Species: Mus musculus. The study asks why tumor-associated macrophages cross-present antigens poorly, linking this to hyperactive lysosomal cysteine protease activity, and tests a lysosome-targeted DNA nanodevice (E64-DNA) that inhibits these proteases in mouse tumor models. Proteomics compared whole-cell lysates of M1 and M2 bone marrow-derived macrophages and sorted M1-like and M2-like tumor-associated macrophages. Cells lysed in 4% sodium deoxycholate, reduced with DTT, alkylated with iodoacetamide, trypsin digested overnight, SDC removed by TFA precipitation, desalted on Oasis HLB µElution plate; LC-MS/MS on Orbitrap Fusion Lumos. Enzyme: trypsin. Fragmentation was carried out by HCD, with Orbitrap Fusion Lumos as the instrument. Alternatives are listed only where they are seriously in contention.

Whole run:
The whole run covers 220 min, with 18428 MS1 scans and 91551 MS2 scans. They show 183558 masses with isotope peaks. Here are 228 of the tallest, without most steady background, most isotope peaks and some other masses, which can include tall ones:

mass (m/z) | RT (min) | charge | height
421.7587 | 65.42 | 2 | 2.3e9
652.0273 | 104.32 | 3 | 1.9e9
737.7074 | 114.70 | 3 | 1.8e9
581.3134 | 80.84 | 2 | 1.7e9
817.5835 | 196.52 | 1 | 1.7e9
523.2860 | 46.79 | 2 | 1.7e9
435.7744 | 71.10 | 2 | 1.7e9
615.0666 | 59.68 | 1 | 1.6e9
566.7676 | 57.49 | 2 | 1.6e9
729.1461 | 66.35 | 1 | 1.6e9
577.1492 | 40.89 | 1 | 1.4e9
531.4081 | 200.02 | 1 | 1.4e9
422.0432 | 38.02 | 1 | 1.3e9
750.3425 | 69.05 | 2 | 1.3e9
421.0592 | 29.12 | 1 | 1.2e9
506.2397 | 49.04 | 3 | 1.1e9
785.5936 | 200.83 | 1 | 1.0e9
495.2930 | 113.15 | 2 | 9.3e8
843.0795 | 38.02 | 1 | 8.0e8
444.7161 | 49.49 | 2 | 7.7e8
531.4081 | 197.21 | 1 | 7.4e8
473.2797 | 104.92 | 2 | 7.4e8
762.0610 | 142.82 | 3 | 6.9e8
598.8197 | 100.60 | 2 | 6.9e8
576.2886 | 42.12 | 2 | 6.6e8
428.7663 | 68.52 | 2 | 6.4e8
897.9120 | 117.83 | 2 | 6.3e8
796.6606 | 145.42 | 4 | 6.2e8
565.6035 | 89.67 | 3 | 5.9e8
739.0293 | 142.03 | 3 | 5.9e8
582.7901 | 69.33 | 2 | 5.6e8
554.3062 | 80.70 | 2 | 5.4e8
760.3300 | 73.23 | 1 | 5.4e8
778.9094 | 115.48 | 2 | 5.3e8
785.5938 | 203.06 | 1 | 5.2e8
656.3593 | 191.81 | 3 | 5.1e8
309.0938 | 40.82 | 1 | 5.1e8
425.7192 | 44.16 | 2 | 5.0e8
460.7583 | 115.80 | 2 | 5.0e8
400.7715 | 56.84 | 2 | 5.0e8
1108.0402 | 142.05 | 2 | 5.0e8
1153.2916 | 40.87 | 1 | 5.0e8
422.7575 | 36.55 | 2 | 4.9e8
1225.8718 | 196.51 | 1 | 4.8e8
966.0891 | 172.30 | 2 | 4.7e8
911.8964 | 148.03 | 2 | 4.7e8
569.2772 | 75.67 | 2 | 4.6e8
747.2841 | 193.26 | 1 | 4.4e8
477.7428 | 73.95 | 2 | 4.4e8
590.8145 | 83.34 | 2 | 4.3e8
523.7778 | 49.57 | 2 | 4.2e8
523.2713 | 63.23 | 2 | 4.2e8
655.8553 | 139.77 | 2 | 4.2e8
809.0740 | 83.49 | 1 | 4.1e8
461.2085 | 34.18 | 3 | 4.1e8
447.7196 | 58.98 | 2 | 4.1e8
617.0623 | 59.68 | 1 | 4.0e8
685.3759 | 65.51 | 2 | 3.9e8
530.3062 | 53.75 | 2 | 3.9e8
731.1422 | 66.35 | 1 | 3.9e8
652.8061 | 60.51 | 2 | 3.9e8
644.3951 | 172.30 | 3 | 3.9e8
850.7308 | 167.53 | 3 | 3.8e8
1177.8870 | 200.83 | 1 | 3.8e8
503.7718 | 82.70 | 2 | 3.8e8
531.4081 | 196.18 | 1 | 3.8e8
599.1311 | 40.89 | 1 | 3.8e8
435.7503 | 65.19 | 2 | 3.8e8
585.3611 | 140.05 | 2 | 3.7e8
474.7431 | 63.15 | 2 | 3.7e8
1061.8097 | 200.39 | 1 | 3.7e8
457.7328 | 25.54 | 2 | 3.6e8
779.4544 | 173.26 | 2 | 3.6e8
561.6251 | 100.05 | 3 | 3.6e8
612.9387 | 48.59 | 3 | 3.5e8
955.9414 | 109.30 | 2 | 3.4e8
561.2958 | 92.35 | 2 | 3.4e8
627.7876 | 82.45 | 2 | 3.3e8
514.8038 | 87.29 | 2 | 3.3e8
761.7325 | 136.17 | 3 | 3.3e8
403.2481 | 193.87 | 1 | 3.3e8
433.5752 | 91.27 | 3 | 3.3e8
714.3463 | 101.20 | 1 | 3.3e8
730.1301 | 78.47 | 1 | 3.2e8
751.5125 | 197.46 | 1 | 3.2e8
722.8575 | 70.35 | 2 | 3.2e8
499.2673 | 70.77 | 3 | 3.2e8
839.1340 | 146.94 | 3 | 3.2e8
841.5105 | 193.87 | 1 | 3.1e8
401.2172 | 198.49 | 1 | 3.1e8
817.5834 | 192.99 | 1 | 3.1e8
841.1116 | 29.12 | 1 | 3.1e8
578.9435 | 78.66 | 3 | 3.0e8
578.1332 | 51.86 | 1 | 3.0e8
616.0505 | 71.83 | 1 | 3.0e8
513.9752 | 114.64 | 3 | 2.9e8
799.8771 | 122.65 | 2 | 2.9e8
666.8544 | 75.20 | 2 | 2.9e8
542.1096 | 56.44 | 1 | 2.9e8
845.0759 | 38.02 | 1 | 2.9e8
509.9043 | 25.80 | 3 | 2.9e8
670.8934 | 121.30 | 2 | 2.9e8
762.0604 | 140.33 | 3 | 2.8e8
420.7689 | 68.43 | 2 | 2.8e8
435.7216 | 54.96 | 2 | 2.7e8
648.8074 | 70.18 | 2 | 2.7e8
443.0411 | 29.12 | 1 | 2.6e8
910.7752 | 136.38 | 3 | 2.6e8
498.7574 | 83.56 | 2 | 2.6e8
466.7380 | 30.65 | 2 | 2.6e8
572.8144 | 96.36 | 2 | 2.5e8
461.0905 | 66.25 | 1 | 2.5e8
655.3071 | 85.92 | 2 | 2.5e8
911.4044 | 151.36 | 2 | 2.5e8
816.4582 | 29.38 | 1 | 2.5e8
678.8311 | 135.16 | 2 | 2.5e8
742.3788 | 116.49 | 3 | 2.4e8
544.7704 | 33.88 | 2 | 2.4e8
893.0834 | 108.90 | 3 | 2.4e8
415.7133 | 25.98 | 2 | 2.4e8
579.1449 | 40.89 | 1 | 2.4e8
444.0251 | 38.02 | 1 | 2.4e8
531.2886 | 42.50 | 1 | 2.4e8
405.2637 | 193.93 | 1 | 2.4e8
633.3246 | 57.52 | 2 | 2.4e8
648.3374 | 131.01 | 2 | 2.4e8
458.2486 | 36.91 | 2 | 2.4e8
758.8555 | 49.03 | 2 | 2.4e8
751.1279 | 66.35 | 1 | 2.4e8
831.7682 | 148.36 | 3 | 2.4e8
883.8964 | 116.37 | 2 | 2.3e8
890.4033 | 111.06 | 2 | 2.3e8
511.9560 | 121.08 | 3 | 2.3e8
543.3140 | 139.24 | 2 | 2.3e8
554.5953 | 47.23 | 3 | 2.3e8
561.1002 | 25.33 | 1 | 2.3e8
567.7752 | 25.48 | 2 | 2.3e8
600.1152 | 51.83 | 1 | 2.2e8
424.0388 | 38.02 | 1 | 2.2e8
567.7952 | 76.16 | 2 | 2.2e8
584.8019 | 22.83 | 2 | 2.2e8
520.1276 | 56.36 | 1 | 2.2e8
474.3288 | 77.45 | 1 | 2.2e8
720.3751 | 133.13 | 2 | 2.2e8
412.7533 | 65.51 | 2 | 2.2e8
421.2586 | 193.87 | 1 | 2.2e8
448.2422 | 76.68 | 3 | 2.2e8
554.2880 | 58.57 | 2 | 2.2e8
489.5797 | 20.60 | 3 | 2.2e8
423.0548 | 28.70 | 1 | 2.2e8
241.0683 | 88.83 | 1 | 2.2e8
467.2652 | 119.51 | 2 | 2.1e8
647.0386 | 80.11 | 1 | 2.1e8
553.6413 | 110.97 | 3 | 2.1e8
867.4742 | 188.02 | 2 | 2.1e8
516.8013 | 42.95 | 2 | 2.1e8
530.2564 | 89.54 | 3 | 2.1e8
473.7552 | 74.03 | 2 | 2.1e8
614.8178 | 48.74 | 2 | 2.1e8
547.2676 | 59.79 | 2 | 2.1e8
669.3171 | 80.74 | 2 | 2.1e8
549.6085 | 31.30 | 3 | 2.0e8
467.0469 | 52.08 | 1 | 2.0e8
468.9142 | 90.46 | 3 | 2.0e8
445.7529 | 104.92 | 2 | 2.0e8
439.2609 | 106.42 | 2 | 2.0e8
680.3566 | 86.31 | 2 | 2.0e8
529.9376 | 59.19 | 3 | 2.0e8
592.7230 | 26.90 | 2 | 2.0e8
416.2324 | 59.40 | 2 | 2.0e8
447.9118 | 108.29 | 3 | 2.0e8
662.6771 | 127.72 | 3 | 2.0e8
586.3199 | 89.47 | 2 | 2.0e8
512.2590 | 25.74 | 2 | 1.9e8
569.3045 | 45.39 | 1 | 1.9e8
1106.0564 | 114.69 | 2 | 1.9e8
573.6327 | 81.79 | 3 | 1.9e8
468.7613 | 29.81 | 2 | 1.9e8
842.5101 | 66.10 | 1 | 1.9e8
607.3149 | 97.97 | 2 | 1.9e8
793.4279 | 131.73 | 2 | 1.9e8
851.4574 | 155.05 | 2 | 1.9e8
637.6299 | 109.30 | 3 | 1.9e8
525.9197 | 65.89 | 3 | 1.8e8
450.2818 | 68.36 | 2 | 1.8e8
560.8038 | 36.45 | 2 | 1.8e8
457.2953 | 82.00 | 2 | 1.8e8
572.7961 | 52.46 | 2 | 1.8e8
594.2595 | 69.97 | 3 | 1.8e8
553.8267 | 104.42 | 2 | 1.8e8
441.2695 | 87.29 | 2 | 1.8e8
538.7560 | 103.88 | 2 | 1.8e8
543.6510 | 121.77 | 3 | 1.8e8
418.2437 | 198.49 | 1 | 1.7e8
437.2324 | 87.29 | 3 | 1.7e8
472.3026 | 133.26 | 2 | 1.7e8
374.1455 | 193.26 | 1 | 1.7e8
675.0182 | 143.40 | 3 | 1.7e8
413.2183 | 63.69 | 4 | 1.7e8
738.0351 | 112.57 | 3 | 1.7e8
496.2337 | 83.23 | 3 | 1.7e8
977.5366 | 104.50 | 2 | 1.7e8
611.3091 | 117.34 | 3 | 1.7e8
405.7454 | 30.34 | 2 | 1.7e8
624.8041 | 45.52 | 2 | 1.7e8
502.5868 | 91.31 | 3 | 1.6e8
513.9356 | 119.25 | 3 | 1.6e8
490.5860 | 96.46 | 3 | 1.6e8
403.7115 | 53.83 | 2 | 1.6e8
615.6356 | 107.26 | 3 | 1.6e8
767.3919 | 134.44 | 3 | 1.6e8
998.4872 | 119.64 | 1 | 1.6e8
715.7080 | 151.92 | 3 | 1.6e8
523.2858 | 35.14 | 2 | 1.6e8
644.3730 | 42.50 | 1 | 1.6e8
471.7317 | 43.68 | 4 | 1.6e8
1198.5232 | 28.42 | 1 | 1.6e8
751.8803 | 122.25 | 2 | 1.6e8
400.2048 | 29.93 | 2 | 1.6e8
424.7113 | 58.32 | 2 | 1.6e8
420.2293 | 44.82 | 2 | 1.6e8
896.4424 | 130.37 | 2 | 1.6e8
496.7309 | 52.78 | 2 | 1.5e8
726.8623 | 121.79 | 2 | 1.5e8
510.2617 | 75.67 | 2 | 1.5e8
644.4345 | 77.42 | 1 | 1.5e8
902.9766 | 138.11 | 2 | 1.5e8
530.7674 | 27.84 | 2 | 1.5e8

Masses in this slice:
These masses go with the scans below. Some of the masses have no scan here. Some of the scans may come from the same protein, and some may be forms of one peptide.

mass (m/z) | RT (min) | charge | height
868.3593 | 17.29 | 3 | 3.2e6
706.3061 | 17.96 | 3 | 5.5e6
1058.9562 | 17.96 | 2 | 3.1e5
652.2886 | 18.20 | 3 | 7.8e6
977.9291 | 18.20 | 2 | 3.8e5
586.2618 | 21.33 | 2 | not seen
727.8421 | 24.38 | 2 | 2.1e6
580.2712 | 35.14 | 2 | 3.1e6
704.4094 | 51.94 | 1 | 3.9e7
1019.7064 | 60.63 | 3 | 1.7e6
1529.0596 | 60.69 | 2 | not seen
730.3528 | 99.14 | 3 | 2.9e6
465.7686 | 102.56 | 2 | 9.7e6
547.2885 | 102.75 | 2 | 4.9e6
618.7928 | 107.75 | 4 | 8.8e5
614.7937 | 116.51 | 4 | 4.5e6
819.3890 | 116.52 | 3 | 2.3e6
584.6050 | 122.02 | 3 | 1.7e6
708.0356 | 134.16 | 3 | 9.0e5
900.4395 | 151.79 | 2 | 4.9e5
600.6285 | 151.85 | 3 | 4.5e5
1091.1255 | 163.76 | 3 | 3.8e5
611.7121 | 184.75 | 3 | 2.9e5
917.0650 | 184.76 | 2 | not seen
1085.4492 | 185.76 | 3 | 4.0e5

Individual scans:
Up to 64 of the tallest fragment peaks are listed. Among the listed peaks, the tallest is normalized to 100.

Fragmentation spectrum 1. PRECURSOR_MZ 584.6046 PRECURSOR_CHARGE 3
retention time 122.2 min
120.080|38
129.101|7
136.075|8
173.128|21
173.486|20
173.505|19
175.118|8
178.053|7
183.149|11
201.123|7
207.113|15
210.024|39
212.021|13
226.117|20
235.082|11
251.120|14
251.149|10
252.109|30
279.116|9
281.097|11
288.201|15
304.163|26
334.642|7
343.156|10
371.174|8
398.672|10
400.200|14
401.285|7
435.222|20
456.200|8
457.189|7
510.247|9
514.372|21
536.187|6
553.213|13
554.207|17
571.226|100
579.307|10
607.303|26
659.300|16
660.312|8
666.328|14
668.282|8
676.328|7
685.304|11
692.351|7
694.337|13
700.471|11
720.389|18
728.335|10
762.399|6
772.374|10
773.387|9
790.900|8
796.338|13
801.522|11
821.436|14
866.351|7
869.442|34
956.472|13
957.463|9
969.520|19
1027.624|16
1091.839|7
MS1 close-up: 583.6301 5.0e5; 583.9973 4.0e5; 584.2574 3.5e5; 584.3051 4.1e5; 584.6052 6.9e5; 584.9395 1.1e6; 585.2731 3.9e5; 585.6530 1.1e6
Proposed sequence: NHGFDPQSPLC[+57.0215]VHIM (high, 99%)
Fragment ions:
571.226,b(5)
120.080,imm F
869.442,y(7)
252.109,b(2)
607.303,internal-PLC[+57.0215]VH
435.222,y(7)^2
720.389,internal-PLC[+57.0215]VHI
554.207,b(5)-NH3
659.300,y(5)
400.200,y(3)
956.472,y(8)
553.213,b(5)-H2O
796.338,b(7)
235.082,b(2)-NH3
772.374,y(6)
398.672,b(7)^2
510.247,internal-LC[+57.0215]VH
668.282,b(6)
456.200,b(4)
371.174,internal-PLC[+57.0215]
866.351,b(8)-NH3
334.642,b(6)^2

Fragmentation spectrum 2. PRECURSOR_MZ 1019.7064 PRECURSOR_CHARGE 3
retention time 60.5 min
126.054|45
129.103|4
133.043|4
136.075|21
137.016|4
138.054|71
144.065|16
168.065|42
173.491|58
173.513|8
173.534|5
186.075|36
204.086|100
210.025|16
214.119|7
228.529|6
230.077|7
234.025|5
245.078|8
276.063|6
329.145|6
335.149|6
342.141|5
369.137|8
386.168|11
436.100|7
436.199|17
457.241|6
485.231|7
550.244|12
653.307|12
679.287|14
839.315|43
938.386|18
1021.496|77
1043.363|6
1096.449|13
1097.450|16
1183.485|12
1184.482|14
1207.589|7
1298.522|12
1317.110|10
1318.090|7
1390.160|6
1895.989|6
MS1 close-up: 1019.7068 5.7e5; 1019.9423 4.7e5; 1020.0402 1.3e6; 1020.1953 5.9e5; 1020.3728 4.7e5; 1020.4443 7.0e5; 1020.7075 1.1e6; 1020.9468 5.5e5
Proposed sequence: VNDGVC[+57.0215]DC[+57.0215]C[+57.0215]DGTDEYNSGTVC[+57.0215]ENTC[+57.0215]R (fairly high, 90%)
Fragment ions:
839.315,y(6)
136.075,imm Y
938.386,y(7)
436.199,y(3)
1097.450,y(9) 13C
679.287,y(5)
1184.482,y(10) 13C
1096.449,y(9)
1183.485,y(10)
550.244,y(4)
386.168,b(4)
369.137,b(4)-NH3
436.100,internal-C[+57.0215]DC[+57.0215]
214.119,b(2)
485.231,b(5)
457.241,a(5)
329.145,b(3)
335.149,y(2)
133.043,imm C(cam)

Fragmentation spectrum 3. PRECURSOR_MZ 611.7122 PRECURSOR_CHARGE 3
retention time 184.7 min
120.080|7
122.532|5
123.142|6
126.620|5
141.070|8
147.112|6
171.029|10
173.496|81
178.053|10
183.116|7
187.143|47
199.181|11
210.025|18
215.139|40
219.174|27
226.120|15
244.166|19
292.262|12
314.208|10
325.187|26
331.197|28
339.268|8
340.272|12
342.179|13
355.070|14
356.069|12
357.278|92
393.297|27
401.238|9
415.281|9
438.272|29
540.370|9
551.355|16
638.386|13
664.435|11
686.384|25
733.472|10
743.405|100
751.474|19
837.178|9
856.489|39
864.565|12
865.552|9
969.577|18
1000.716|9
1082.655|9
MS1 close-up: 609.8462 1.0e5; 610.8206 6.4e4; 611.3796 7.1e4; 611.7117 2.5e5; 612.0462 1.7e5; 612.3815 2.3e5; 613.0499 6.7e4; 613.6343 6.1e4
Proposed sequence: TLVPQVLILLGGNALSPK (high, 99%)
Fragment ions:
743.405,y(8)
187.143,a(2)
215.139,b(2)
856.489,y(9)
438.272,internal-LVPQ
331.197,y(3)
325.187,internal-VPQ
686.384,y(7)
244.166,y(2)
751.474,b(7)
969.577,y(10)
551.355,internal-PQVLI
226.120,internal-PQ
638.386,b(6)
342.179,internal-LGGN
864.565,b(8)
664.435,internal-PQVLIL
314.208,b(3)
1082.655,y(11)
147.112,y(1)

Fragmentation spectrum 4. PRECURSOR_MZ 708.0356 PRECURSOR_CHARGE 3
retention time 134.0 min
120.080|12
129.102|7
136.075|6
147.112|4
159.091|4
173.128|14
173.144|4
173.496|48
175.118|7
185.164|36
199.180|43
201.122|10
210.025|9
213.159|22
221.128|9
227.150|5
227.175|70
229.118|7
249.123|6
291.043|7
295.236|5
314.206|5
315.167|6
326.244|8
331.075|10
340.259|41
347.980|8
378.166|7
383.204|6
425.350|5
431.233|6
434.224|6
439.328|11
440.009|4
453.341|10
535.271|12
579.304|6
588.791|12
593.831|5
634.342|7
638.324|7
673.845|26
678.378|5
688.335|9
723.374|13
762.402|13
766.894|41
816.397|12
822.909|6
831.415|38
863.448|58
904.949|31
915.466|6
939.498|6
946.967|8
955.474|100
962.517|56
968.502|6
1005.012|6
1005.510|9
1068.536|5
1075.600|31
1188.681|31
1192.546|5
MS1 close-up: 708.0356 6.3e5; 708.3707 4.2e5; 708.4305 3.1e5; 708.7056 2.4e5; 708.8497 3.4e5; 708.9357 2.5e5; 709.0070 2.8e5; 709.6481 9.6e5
Proposed sequence: none found

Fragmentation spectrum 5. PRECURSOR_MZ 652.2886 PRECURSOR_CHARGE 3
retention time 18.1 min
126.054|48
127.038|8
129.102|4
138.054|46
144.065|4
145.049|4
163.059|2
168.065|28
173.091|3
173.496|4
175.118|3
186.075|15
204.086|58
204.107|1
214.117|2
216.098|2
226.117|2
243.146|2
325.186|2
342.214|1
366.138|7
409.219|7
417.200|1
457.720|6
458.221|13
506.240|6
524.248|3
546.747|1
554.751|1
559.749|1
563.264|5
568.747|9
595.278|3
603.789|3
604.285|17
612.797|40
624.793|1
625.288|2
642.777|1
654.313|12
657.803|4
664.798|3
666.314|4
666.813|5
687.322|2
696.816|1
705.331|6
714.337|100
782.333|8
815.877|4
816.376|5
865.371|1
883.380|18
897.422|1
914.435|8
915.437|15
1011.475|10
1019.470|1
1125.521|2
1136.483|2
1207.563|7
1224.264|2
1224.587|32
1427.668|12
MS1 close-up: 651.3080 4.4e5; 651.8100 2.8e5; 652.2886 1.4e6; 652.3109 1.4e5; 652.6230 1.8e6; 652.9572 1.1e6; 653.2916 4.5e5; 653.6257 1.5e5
Proposed sequence: VN[+730.2644]KTEEDYAR (fairly high, 90%)
Fragment ions:
714.337,Y1^2
204.086,ox HexNAc
138.054,ox HexNAc fragment
612.797,Y0^2
1224.587,Y0
168.065,ox HexNAc-2H2O
883.380,y(7)
186.075,ox HexNAc-H2O
1427.668,Y1
1011.475,y(8)
782.333,y(6)
409.219,y(3)
366.138,ox HexHexNAc
506.240,y(8)^2
816.376,b(7)
563.264,y(9)^2
815.877,Y2^2
144.065,ox HexNAc fragment
524.248,y(4)
175.118,y(1)
214.117,b(2)
1125.521,y(9)
325.186,b(3)-NH3
243.146,internal-NK
342.214,b(3)
554.751,y(9)-NH3^2
865.371,y(7)-H2O

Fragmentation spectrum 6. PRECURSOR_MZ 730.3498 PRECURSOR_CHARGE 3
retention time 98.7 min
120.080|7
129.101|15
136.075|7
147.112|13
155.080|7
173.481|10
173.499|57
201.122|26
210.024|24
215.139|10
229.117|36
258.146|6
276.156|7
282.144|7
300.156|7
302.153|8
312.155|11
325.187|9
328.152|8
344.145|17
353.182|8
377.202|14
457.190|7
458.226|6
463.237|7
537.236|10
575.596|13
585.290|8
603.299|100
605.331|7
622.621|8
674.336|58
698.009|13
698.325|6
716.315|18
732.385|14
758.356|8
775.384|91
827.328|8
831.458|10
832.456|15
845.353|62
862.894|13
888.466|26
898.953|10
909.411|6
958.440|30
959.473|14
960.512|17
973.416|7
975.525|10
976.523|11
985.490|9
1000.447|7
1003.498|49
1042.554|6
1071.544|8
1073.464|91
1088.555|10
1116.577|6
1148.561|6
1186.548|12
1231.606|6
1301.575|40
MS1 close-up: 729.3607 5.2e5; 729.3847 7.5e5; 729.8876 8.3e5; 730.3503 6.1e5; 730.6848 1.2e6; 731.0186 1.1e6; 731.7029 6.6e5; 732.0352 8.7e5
Proposed sequence: KAEEEEEIDIDLTAPETEK (high, 99%)
Fragment ions:
603.299,y(5)
775.384,y(7)
1073.464,b(9)
845.353,b(7)
674.336,y(6)
1003.498,y(9)
1301.575,b(11)
229.117,internal-ID
958.440,b(8)
888.466,y(8)
201.122,internal-ID-CO
716.315,b(6)
344.145,internal-DID
129.101,y(1)-H2O
377.202,y(3)
147.112,y(1)
1186.548,b(10)
312.155,b(3)-NH3
537.236,b(9)^2
215.139,internal-LT
985.490,y(9)-H2O
758.356,b(13)^2
302.153,y(5)^2
328.152,internal-PET
585.290,y(5)-H2O
276.156,y(2)
457.190,internal-PETE
258.146,y(2)-H2O
458.226,b(4)
1116.577,y(10)
1231.606,y(11)

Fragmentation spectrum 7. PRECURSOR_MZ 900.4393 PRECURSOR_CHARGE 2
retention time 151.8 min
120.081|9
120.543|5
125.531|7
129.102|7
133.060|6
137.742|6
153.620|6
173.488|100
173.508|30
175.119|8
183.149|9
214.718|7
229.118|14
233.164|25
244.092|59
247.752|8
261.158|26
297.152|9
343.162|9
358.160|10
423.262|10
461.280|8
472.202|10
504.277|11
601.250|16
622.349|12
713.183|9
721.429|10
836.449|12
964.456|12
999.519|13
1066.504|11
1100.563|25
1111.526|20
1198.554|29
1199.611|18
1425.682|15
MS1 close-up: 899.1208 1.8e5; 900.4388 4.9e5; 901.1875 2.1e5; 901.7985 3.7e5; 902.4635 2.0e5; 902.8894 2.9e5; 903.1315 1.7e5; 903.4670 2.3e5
Proposed sequence: DQVEEVTYDVAQYIK (high, 99%)
Fragment ions:
244.092,b(2)
1100.563,y(9)
1199.611,y(10)
601.250,b(5)
999.519,y(8)
836.449,y(7)
622.349,y(5)
721.429,y(6)
423.262,y(3)
358.160,internal-VEE
472.202,b(4)
343.162,b(3)
129.102,y(1)-H2O

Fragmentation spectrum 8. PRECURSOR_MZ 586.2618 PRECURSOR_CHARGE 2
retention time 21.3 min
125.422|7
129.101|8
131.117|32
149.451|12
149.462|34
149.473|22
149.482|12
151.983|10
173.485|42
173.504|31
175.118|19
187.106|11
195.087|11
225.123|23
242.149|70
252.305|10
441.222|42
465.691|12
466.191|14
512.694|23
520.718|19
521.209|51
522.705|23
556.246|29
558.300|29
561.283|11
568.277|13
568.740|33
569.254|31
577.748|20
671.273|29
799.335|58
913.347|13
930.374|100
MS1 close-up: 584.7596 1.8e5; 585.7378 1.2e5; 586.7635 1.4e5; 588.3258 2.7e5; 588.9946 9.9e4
Proposed sequence: LQMQDDHER (high, 99%)
Fragment ions:
930.374,y(7)
242.149,b(2)
799.335,y(6)
521.209,y(8)-NH3^2
441.222,y(3)
556.246,y(4)
671.273,y(5)
225.123,b(2)-NH3
577.748,parent-NH3^2
175.118,y(1)
520.718,y(8)-H2O^2
466.191,y(7)^2 13C
913.347,y(7)-NH3
465.691,y(7)^2

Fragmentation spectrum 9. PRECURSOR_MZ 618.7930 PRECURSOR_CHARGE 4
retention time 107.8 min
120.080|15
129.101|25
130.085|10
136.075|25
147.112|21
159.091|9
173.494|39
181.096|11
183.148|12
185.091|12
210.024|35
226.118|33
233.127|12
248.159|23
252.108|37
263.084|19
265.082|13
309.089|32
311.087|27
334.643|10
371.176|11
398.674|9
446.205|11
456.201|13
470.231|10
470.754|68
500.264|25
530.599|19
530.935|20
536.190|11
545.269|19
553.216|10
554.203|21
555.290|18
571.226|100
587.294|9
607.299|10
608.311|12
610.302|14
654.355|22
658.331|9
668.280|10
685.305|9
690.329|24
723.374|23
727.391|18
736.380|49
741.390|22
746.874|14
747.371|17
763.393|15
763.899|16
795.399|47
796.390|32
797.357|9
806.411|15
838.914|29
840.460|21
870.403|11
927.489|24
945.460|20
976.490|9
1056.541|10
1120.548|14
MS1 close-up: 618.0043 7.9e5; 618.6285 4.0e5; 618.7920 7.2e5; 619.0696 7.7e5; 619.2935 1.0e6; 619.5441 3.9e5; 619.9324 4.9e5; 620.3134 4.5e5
Against scan 1, this peptide measures about 720.35 Da heavier. Shared peaks include that scan's b(2), b(4), b(5), b(6), b(6)^2 and b(7)^2. Shifted by that mass, divided by the ion's charge: scan 1's y(3) to 1120.548 (y(10) here), y(7)^2 to 795.399 (y(14)^2 here).
Proposed sequence: NHGFDPQSPLC[+57.0215]VHIM[+15.9949]MSGTVTK (fairly high, 95%)
Fragment ions:
571.226,b(5)
795.399,y(14)^2
252.108,b(2)
838.914,y(15)^2
129.101,y(1)-H2O
690.329,y(12)^2
248.159,y(2)
723.374,y(7)
554.203,b(5)-NH3
147.112,y(1)
530.935,y(14)^3 13C
530.599,y(14)^3
747.371,y(13)^2 13C
763.899,y(14)-CH4SO^2 13C
763.393,y(14)-CH4SO^2
806.411,y(8)-CH4SO
120.080,imm F
746.874,y(13)^2
1120.548,y(10)
610.302,y(11)^2
456.201,b(4)
371.176,internal-PLC[+57.0215]
870.403,y(8)
553.216,b(5)-H2O
334.643,b(6)^2
668.280,b(6)
607.299,internal-PLC[+57.0215]VH
130.085,y(1)-NH3
398.674,b(7)^2
658.331,y(12)-CH4SO^2

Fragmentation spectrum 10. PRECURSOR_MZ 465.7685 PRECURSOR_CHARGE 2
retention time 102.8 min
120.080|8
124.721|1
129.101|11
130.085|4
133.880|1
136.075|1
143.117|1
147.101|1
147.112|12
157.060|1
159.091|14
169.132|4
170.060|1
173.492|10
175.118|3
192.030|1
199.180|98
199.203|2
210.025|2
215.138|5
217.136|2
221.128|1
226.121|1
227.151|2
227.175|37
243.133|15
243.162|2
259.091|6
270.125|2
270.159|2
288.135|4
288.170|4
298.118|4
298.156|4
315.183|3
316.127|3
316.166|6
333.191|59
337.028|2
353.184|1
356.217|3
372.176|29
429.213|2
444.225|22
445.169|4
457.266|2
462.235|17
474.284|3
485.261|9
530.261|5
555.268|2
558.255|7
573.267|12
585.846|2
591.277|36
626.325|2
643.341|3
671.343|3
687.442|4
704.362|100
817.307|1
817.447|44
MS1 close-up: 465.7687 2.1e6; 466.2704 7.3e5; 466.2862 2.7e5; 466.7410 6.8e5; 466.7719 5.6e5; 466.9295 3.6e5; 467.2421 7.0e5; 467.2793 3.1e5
Proposed sequence: ILIEEWK (high, 99%)
Fragment ions:
704.362,y(5)
199.180,a(2)
333.191,y(2)
817.447,y(6)
227.175,b(2)
591.277,y(4)
372.176,internal-IEE
444.225,y(3)-H2O
462.235,y(3)
243.133,internal-IE
159.091,imm W
573.267,y(4)-H2O
147.112,y(1)
129.101,y(1)-H2O
485.261,internal-LIEE
558.255,internal-IEEW
259.091,internal-EE
316.166,y(2)-NH3
215.138,internal-IE-CO
445.169,internal-EEW
130.085,y(1)-NH3
288.135,internal-EW-CO
298.118,internal-EW-H2O
316.127,internal-EW
356.217,internal-LIE
315.183,y(2)-H2O

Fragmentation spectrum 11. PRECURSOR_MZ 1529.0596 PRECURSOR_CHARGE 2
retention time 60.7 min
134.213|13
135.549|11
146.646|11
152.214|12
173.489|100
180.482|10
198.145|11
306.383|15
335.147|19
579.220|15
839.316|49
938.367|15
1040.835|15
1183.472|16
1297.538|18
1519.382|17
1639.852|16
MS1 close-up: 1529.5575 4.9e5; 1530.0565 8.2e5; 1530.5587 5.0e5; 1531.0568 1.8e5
The same neutral mass as scan 2, at another charge and at about the same time. The peaks in common include that scan's y(2), y(6), y(7) and y(10).
Proposed sequence: VNDGVC[+57.0215]DC[+57.0215]C[+57.0215]DGTDEYNSGTVC[+57.0215]ENTC[+57.0215]R (low, 60%)
Fragment ions:
839.316,y(6)
335.147,y(2)
1297.538,y(11)
1183.472,y(10)
938.367,y(7)

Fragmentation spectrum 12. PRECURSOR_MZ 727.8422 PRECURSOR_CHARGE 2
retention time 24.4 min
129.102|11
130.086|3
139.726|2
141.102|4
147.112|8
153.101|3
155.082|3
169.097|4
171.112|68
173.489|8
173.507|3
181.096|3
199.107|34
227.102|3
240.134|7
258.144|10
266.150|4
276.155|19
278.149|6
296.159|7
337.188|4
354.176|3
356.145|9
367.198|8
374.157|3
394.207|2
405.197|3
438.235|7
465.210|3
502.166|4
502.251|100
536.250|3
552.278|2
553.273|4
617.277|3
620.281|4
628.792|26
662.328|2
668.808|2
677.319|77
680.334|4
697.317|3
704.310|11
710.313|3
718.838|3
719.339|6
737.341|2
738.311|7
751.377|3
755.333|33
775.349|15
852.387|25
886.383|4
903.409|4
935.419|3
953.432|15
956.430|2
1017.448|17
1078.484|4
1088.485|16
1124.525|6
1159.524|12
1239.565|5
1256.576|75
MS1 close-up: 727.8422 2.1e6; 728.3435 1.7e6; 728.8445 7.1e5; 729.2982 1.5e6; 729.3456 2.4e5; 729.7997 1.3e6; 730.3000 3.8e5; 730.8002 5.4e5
Proposed sequence: TPPAANQASDPEEK (high, 99%)
Fragment ions:
502.251,y(4)
677.319,y(13)^2
1256.576,y(12)
171.112,a(2)
199.107,b(2)
628.792,y(12)^2
276.155,y(2)
1017.448,y(9)
1088.485,y(10)
775.349,y(7)
953.432,b(10)
1159.524,y(11)
129.102,y(1)-H2O
704.310,y(6)
258.144,y(2)-H2O
356.145,internal-PEE
147.112,y(1)
367.198,b(4)
438.235,b(5)
296.159,b(3)
240.134,internal-PAA
278.149,b(3)-H2O
886.383,y(8)-NH3
266.150,internal-PPA
337.188,internal-PPAA
620.281,y(12)-NH3^2
169.097,internal-PA
903.409,y(8)
553.273,internal-PAANQA
141.102,internal-PA-CO
680.334,b(7)
227.102,internal-PE
935.419,b(10)-H2O
617.277,y(5)
130.086,y(1)-NH3
718.838,parent-H2O^2
751.377,b(8)
405.197,y(3)
354.176,internal-PAAN
181.096,b(2)-H2O
552.278,b(6)
668.808,y(13)-NH3^2
662.328,b(7)-H2O

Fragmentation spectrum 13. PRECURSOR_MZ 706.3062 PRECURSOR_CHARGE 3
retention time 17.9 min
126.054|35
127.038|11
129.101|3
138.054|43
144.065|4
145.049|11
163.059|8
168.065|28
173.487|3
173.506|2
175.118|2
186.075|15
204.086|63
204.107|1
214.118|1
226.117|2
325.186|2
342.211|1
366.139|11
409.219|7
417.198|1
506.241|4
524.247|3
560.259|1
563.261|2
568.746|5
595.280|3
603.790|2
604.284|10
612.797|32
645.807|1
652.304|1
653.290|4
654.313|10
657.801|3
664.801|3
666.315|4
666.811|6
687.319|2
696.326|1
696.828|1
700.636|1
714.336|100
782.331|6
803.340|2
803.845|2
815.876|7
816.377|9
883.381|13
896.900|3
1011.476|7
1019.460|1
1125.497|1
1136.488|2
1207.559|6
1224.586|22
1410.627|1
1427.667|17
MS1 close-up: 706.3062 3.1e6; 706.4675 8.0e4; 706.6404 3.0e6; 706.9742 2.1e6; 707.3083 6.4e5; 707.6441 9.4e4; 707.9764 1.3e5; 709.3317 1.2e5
Proposed sequence: VN[+892.3172]KTEEDYAR (fairly high, 90%)
Fragment ions:
714.336,Y1^2
204.086,ox HexNAc
138.054,ox HexNAc fragment
612.797,Y0^2
168.065,ox HexNAc-2H2O
1224.586,Y0
1427.667,Y1
186.075,ox HexNAc-H2O
883.381,y(7)
366.139,ox HexHexNAc
816.377,b(7)
815.876,Y2^2
409.219,y(3)
1011.476,y(8)
782.331,y(6)
653.290,y(5)
506.241,y(8)^2
144.065,ox HexNAc fragment
896.900,Y3^2
524.247,y(4)
563.261,y(9)^2
325.186,b(3)-NH3
175.118,y(1)
342.211,b(3)
214.118,b(2)

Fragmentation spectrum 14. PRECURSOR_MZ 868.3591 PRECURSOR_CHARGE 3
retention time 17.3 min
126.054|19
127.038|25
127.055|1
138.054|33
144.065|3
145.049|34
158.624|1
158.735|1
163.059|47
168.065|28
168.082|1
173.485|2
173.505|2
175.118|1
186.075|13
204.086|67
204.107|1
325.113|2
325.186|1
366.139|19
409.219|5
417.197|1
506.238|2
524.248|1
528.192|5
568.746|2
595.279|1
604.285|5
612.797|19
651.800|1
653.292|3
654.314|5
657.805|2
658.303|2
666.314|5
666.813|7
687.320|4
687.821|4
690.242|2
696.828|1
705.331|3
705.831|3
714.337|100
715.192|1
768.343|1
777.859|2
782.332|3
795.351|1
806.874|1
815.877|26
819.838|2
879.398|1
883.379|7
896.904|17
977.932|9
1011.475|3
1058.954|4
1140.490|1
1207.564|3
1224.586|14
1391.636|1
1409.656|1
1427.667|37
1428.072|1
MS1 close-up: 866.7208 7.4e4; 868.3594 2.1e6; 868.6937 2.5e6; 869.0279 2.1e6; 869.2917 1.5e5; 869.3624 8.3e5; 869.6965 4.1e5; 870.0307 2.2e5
Proposed sequence: VN[+1378.4757]KTEEDYAR (fairly high, 90%)
Fragment ions:
714.337,Y1^2
204.086,ox HexNAc
1427.667,Y1
138.054,ox HexNAc fragment
168.065,ox HexNAc-2H2O
815.877,Y2^2
366.139,ox HexHexNAc
612.797,Y0^2
896.904,Y3^2
1224.586,Y0
186.075,ox HexNAc-H2O
977.932,Y4^2
883.379,y(7)
409.219,y(3)
528.192,ox Hex2HexNAc
1058.954,Y5^2
1011.475,y(8)
653.292,y(5)
144.065,ox HexNAc fragment
782.332,y(6)
506.238,y(8)^2
175.118,y(1)
524.248,y(4)
325.186,b(3)-NH3

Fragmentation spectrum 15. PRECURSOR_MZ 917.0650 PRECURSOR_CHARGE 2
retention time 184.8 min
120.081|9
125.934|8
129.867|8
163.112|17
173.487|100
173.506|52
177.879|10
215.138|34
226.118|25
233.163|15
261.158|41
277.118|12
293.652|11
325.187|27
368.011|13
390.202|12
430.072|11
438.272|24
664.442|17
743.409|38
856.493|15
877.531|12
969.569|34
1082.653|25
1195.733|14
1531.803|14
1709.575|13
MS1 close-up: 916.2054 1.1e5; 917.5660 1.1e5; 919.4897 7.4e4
The same neutral mass as scan 3, in a different charge state and at about the same time. The peaks in common include that scan's b(2), y(8), y(9), y(10) and y(11).
Proposed sequence: TLVPQVLILLGGNALSPK (fairly high, 90%)
Fragment ions:
743.409,y(8)
215.138,b(2)
969.569,y(10)
325.187,internal-VPQ
1082.653,y(11)
438.272,internal-LVPQ
856.493,y(9)
1195.733,y(12)

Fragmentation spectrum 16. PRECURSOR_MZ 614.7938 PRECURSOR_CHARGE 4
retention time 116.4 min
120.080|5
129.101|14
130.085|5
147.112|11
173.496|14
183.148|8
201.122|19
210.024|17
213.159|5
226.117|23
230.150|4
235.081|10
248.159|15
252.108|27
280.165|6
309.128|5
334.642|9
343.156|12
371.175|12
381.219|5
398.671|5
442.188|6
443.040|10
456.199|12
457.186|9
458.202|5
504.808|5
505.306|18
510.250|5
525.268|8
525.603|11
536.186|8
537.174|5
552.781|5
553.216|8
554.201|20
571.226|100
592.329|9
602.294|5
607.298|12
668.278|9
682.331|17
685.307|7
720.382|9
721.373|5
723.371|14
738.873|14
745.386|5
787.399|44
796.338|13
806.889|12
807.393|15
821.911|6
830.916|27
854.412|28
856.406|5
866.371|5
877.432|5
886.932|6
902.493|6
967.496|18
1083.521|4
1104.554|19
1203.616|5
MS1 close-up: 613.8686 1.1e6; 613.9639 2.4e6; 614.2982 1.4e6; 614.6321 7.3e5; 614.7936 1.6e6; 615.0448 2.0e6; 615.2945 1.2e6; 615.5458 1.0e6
Relative to scan 9, the neutral mass is about 16.00 Da lighter. Recurring here: scan 9's b(4), b(5), b(6), b(6)^2, b(7)^2, y(1), y(2) and y(7). Moved by the same mass, divided by the ion's charge: that scan's y(8) to 854.412, y(10) to 1104.554, y(12)^2 to 682.331, y(13)^2 to 738.873, y(14)^2 to 787.399.
Proposed sequence: NHGFDPQSPLC[+57.0215]VHIMMSGTVTK (high, 99%)
Fragment ions:
571.226,b(5)
787.399,y(14)^2
854.412,y(8)
252.108,b(2)
830.916,y(15)^2
226.117,internal-PQ
554.201,b(5)-NH3
201.122,internal-TV
1104.554,y(10)
967.496,y(9)
682.331,y(12)^2
248.159,y(2)
738.873,y(13)^2
129.101,y(1)-H2O
723.371,y(7)
796.338,b(7)
456.199,b(4)
607.298,internal-PLC[+57.0215]VH
371.175,internal-PLC[+57.0215]
525.603,y(14)^3 13C
147.112,y(1)
235.081,b(2)-NH3
334.642,b(6)^2
592.329,y(6)
668.278,b(6)
457.186,internal-HGFD
720.382,internal-PLC[+57.0215]VHI
553.216,b(5)-H2O
525.268,y(14)^3
442.188,b(8)^2
821.911,y(15)-H2O^2
398.671,b(7)^2
1203.616,y(11)
130.085,y(1)-NH3
309.128,b(3)
510.250,internal-LC[+57.0215]VH
120.080,imm F
552.781,y(10)^2
230.150,y(2)-H2O

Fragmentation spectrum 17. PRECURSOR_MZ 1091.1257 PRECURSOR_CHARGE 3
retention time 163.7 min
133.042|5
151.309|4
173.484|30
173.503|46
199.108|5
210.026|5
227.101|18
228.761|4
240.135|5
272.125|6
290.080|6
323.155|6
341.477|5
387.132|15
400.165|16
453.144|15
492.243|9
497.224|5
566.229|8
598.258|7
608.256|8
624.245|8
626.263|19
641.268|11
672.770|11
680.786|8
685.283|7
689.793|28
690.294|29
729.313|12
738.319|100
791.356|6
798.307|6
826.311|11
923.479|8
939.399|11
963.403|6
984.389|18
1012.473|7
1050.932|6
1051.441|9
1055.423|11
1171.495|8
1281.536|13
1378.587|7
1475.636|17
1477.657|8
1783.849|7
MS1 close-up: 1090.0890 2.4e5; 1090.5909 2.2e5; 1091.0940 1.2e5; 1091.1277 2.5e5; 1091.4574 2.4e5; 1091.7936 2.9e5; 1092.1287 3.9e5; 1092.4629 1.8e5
Proposed sequence: C[+57.0215]EYLMELMTPAAC[+57.0215]PEPPPEAPSDGDHDEL (fairly high, 90%)
Fragment ions:
738.319,y(14)^2
690.294,y(13)^2 13C
689.793,y(13)^2
626.263,internal-PAAC[+57.0215]PE
984.389,y(9)
227.101,internal-PE
1475.636,y(14)
400.165,internal-PAAC[+57.0215]
453.144,b(3)
387.132,internal-C[+57.0215]PE
1281.536,y(12)
729.313,y(14)-H2O^2
641.268,y(12)^2
826.311,b(6)
939.399,b(7)
1055.423,y(10)
1051.441,y(20)^2 13C
492.243,internal-PPPEA
566.229,b(4)
1171.495,b(9)
680.786,y(13)-H2O^2
1378.587,y(13)
685.283,y(6)
1050.932,y(20)^2
290.080,b(2)
240.135,internal-PAA
133.042,a(1)
199.108,internal-TP

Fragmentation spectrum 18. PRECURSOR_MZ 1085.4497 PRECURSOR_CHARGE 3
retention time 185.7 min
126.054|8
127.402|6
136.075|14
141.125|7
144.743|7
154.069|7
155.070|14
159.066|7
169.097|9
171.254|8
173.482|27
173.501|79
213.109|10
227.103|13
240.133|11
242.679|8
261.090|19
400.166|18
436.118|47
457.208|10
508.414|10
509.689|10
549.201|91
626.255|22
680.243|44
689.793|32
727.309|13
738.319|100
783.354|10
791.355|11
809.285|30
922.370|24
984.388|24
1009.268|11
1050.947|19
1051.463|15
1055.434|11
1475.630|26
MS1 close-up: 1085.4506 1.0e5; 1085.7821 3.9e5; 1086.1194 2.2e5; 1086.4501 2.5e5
Proposed sequence: C[+39.9949]EYLMELMTPAAC[+57.0215]PEPPPEAPSDGDHDEL (low, 40%)
Fragment ions:
738.319,y(14)^2
549.201,b(4)
436.118,b(3)
680.243,b(5)
689.793,y(13)^2
809.285,b(6)
1475.630,y(14)
922.370,b(7)
984.388,y(9)
1050.947,y(20)^2
261.090,internal-ME
400.166,internal-PAAC[+57.0215]
136.075,imm Y
227.103,internal-PE
1055.434,y(10)
240.133,internal-PAA
169.097,internal-PA

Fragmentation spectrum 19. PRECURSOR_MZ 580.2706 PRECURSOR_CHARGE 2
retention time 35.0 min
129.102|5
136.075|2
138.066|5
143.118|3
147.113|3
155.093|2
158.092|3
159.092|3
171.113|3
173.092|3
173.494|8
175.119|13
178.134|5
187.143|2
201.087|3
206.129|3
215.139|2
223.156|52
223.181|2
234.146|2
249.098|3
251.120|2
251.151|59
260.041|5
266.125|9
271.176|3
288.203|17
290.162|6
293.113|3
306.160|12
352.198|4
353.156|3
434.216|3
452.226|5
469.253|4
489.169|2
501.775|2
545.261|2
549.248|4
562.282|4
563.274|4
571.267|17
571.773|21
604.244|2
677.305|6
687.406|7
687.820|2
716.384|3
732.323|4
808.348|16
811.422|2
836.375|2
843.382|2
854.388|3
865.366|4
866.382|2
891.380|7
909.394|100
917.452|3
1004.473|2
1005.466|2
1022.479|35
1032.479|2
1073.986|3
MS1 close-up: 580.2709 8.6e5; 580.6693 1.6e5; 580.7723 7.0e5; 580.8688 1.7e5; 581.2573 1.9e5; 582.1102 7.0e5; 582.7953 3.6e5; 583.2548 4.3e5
Proposed sequence: HLTMQNEMR (high, 99%)
Fragment ions:
909.394,y(7)
251.151,b(2)
223.156,a(2)
1022.479,y(8)
571.773,parent-H2O^2 13C
571.267,parent-H2O^2
808.348,y(6)
175.119,y(1)
306.160,y(2)
891.380,y(7)-H2O
677.305,y(5)
352.198,b(3)
549.248,y(4)
854.388,b(7)
158.092,y(1)-NH3
215.139,internal-LT
187.143,internal-LT-CO
836.375,b(7)-H2O
1004.473,y(8)-H2O

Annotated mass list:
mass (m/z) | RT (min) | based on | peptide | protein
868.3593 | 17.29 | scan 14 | VN[+1378.4757]KTEEDYAR | Creg1
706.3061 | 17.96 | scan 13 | VN[+892.3172]KTEEDYAR | Creg1
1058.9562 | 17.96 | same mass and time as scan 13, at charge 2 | VN[+892.3172]KTEEDYAR | Creg1
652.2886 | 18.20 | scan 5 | VN[+730.2644]KTEEDYAR | Creg1
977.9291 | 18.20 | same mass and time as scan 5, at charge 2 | VN[+730.2644]KTEEDYAR | Creg1
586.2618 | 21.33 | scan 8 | LQMQDDHER | Rassf2
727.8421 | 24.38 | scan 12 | TPPAANQASDPEEK | Pcp4l1
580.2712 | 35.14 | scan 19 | HLTMQNEMR | Plgrkt
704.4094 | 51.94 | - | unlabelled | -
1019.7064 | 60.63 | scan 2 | VNDGVC[+57.0215]DC[+57.0215]C[+57.0215]DGTDEYNSGTVC[+57.0215]ENTC[+57.0215]R | Prkcsh
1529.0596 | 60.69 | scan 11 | VNDGVC[+57.0215]DC[+57.0215]C[+57.0215]DGTDEYNSGTVC[+57.0215]ENTC[+57.0215]R (uncertain) | Prkcsh, if the peptide is right
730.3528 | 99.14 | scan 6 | KAEEEEEIDIDLTAPETEK | Pcp4l1
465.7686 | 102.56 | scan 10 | ILIEEWK | Prkcsh
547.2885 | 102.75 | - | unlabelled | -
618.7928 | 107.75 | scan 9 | NHGFDPQSPLC[+57.0215]VHIM[+15.9949]MSGTVTK | Creg1
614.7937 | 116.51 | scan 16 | NHGFDPQSPLC[+57.0215]VHIMMSGTVTK | Creg1
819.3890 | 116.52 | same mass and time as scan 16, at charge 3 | NHGFDPQSPLC[+57.0215]VHIMMSGTVTK | Creg1
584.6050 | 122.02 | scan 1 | NHGFDPQSPLC[+57.0215]VHIM | Creg1
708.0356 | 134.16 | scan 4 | unlabelled | -
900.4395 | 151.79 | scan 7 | DQVEEVTYDVAQYIK | Rassf2
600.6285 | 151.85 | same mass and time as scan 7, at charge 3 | DQVEEVTYDVAQYIK | Rassf2
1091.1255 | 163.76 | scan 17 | C[+57.0215]EYLMELMTPAAC[+57.0215]PEPPPEAPSDGDHDEL | Prkcsh
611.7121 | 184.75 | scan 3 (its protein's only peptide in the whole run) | TLVPQVLILLGGNALSPK | Mad2l1bp (rests on one peptide)
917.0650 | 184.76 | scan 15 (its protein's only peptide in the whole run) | TLVPQVLILLGGNALSPK | Mad2l1bp (rests on one peptide)
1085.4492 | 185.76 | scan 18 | C[+39.9949]EYLMELMTPAAC[+57.0215]PEPPPEAPSDGDHDEL (only a guess) | Prkcsh, if the peptide is right

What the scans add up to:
- Scans 1, 5, 9, 13, 14 and 16: 3 peptides of Protein CREG1 (Creg1, O88668). These scans cover residues 137-168 of its 220 residues.
- Scans 2, 10 and 17: 3 peptides of Glucosidase 2 subunit beta (Prkcsh, O08795). These scans cover residues 92-117, 143-149 and 493-521 of its 521 residues. Scans 11 and 18 may belong here too.
- Scans 6 and 12: 2 peptides of Purkinje cell protein 4-like protein 1 (Pcp4l1, Q6W8Q3). These scans cover residues 8-21 and 29-47 of its 68 residues.
- Scans 7 and 8: 2 peptides of Ras association domain-containing protein 2 (Rassf2, Q8BMS9). These scans cover residues 68-76 and 263-277 of its 326 residues.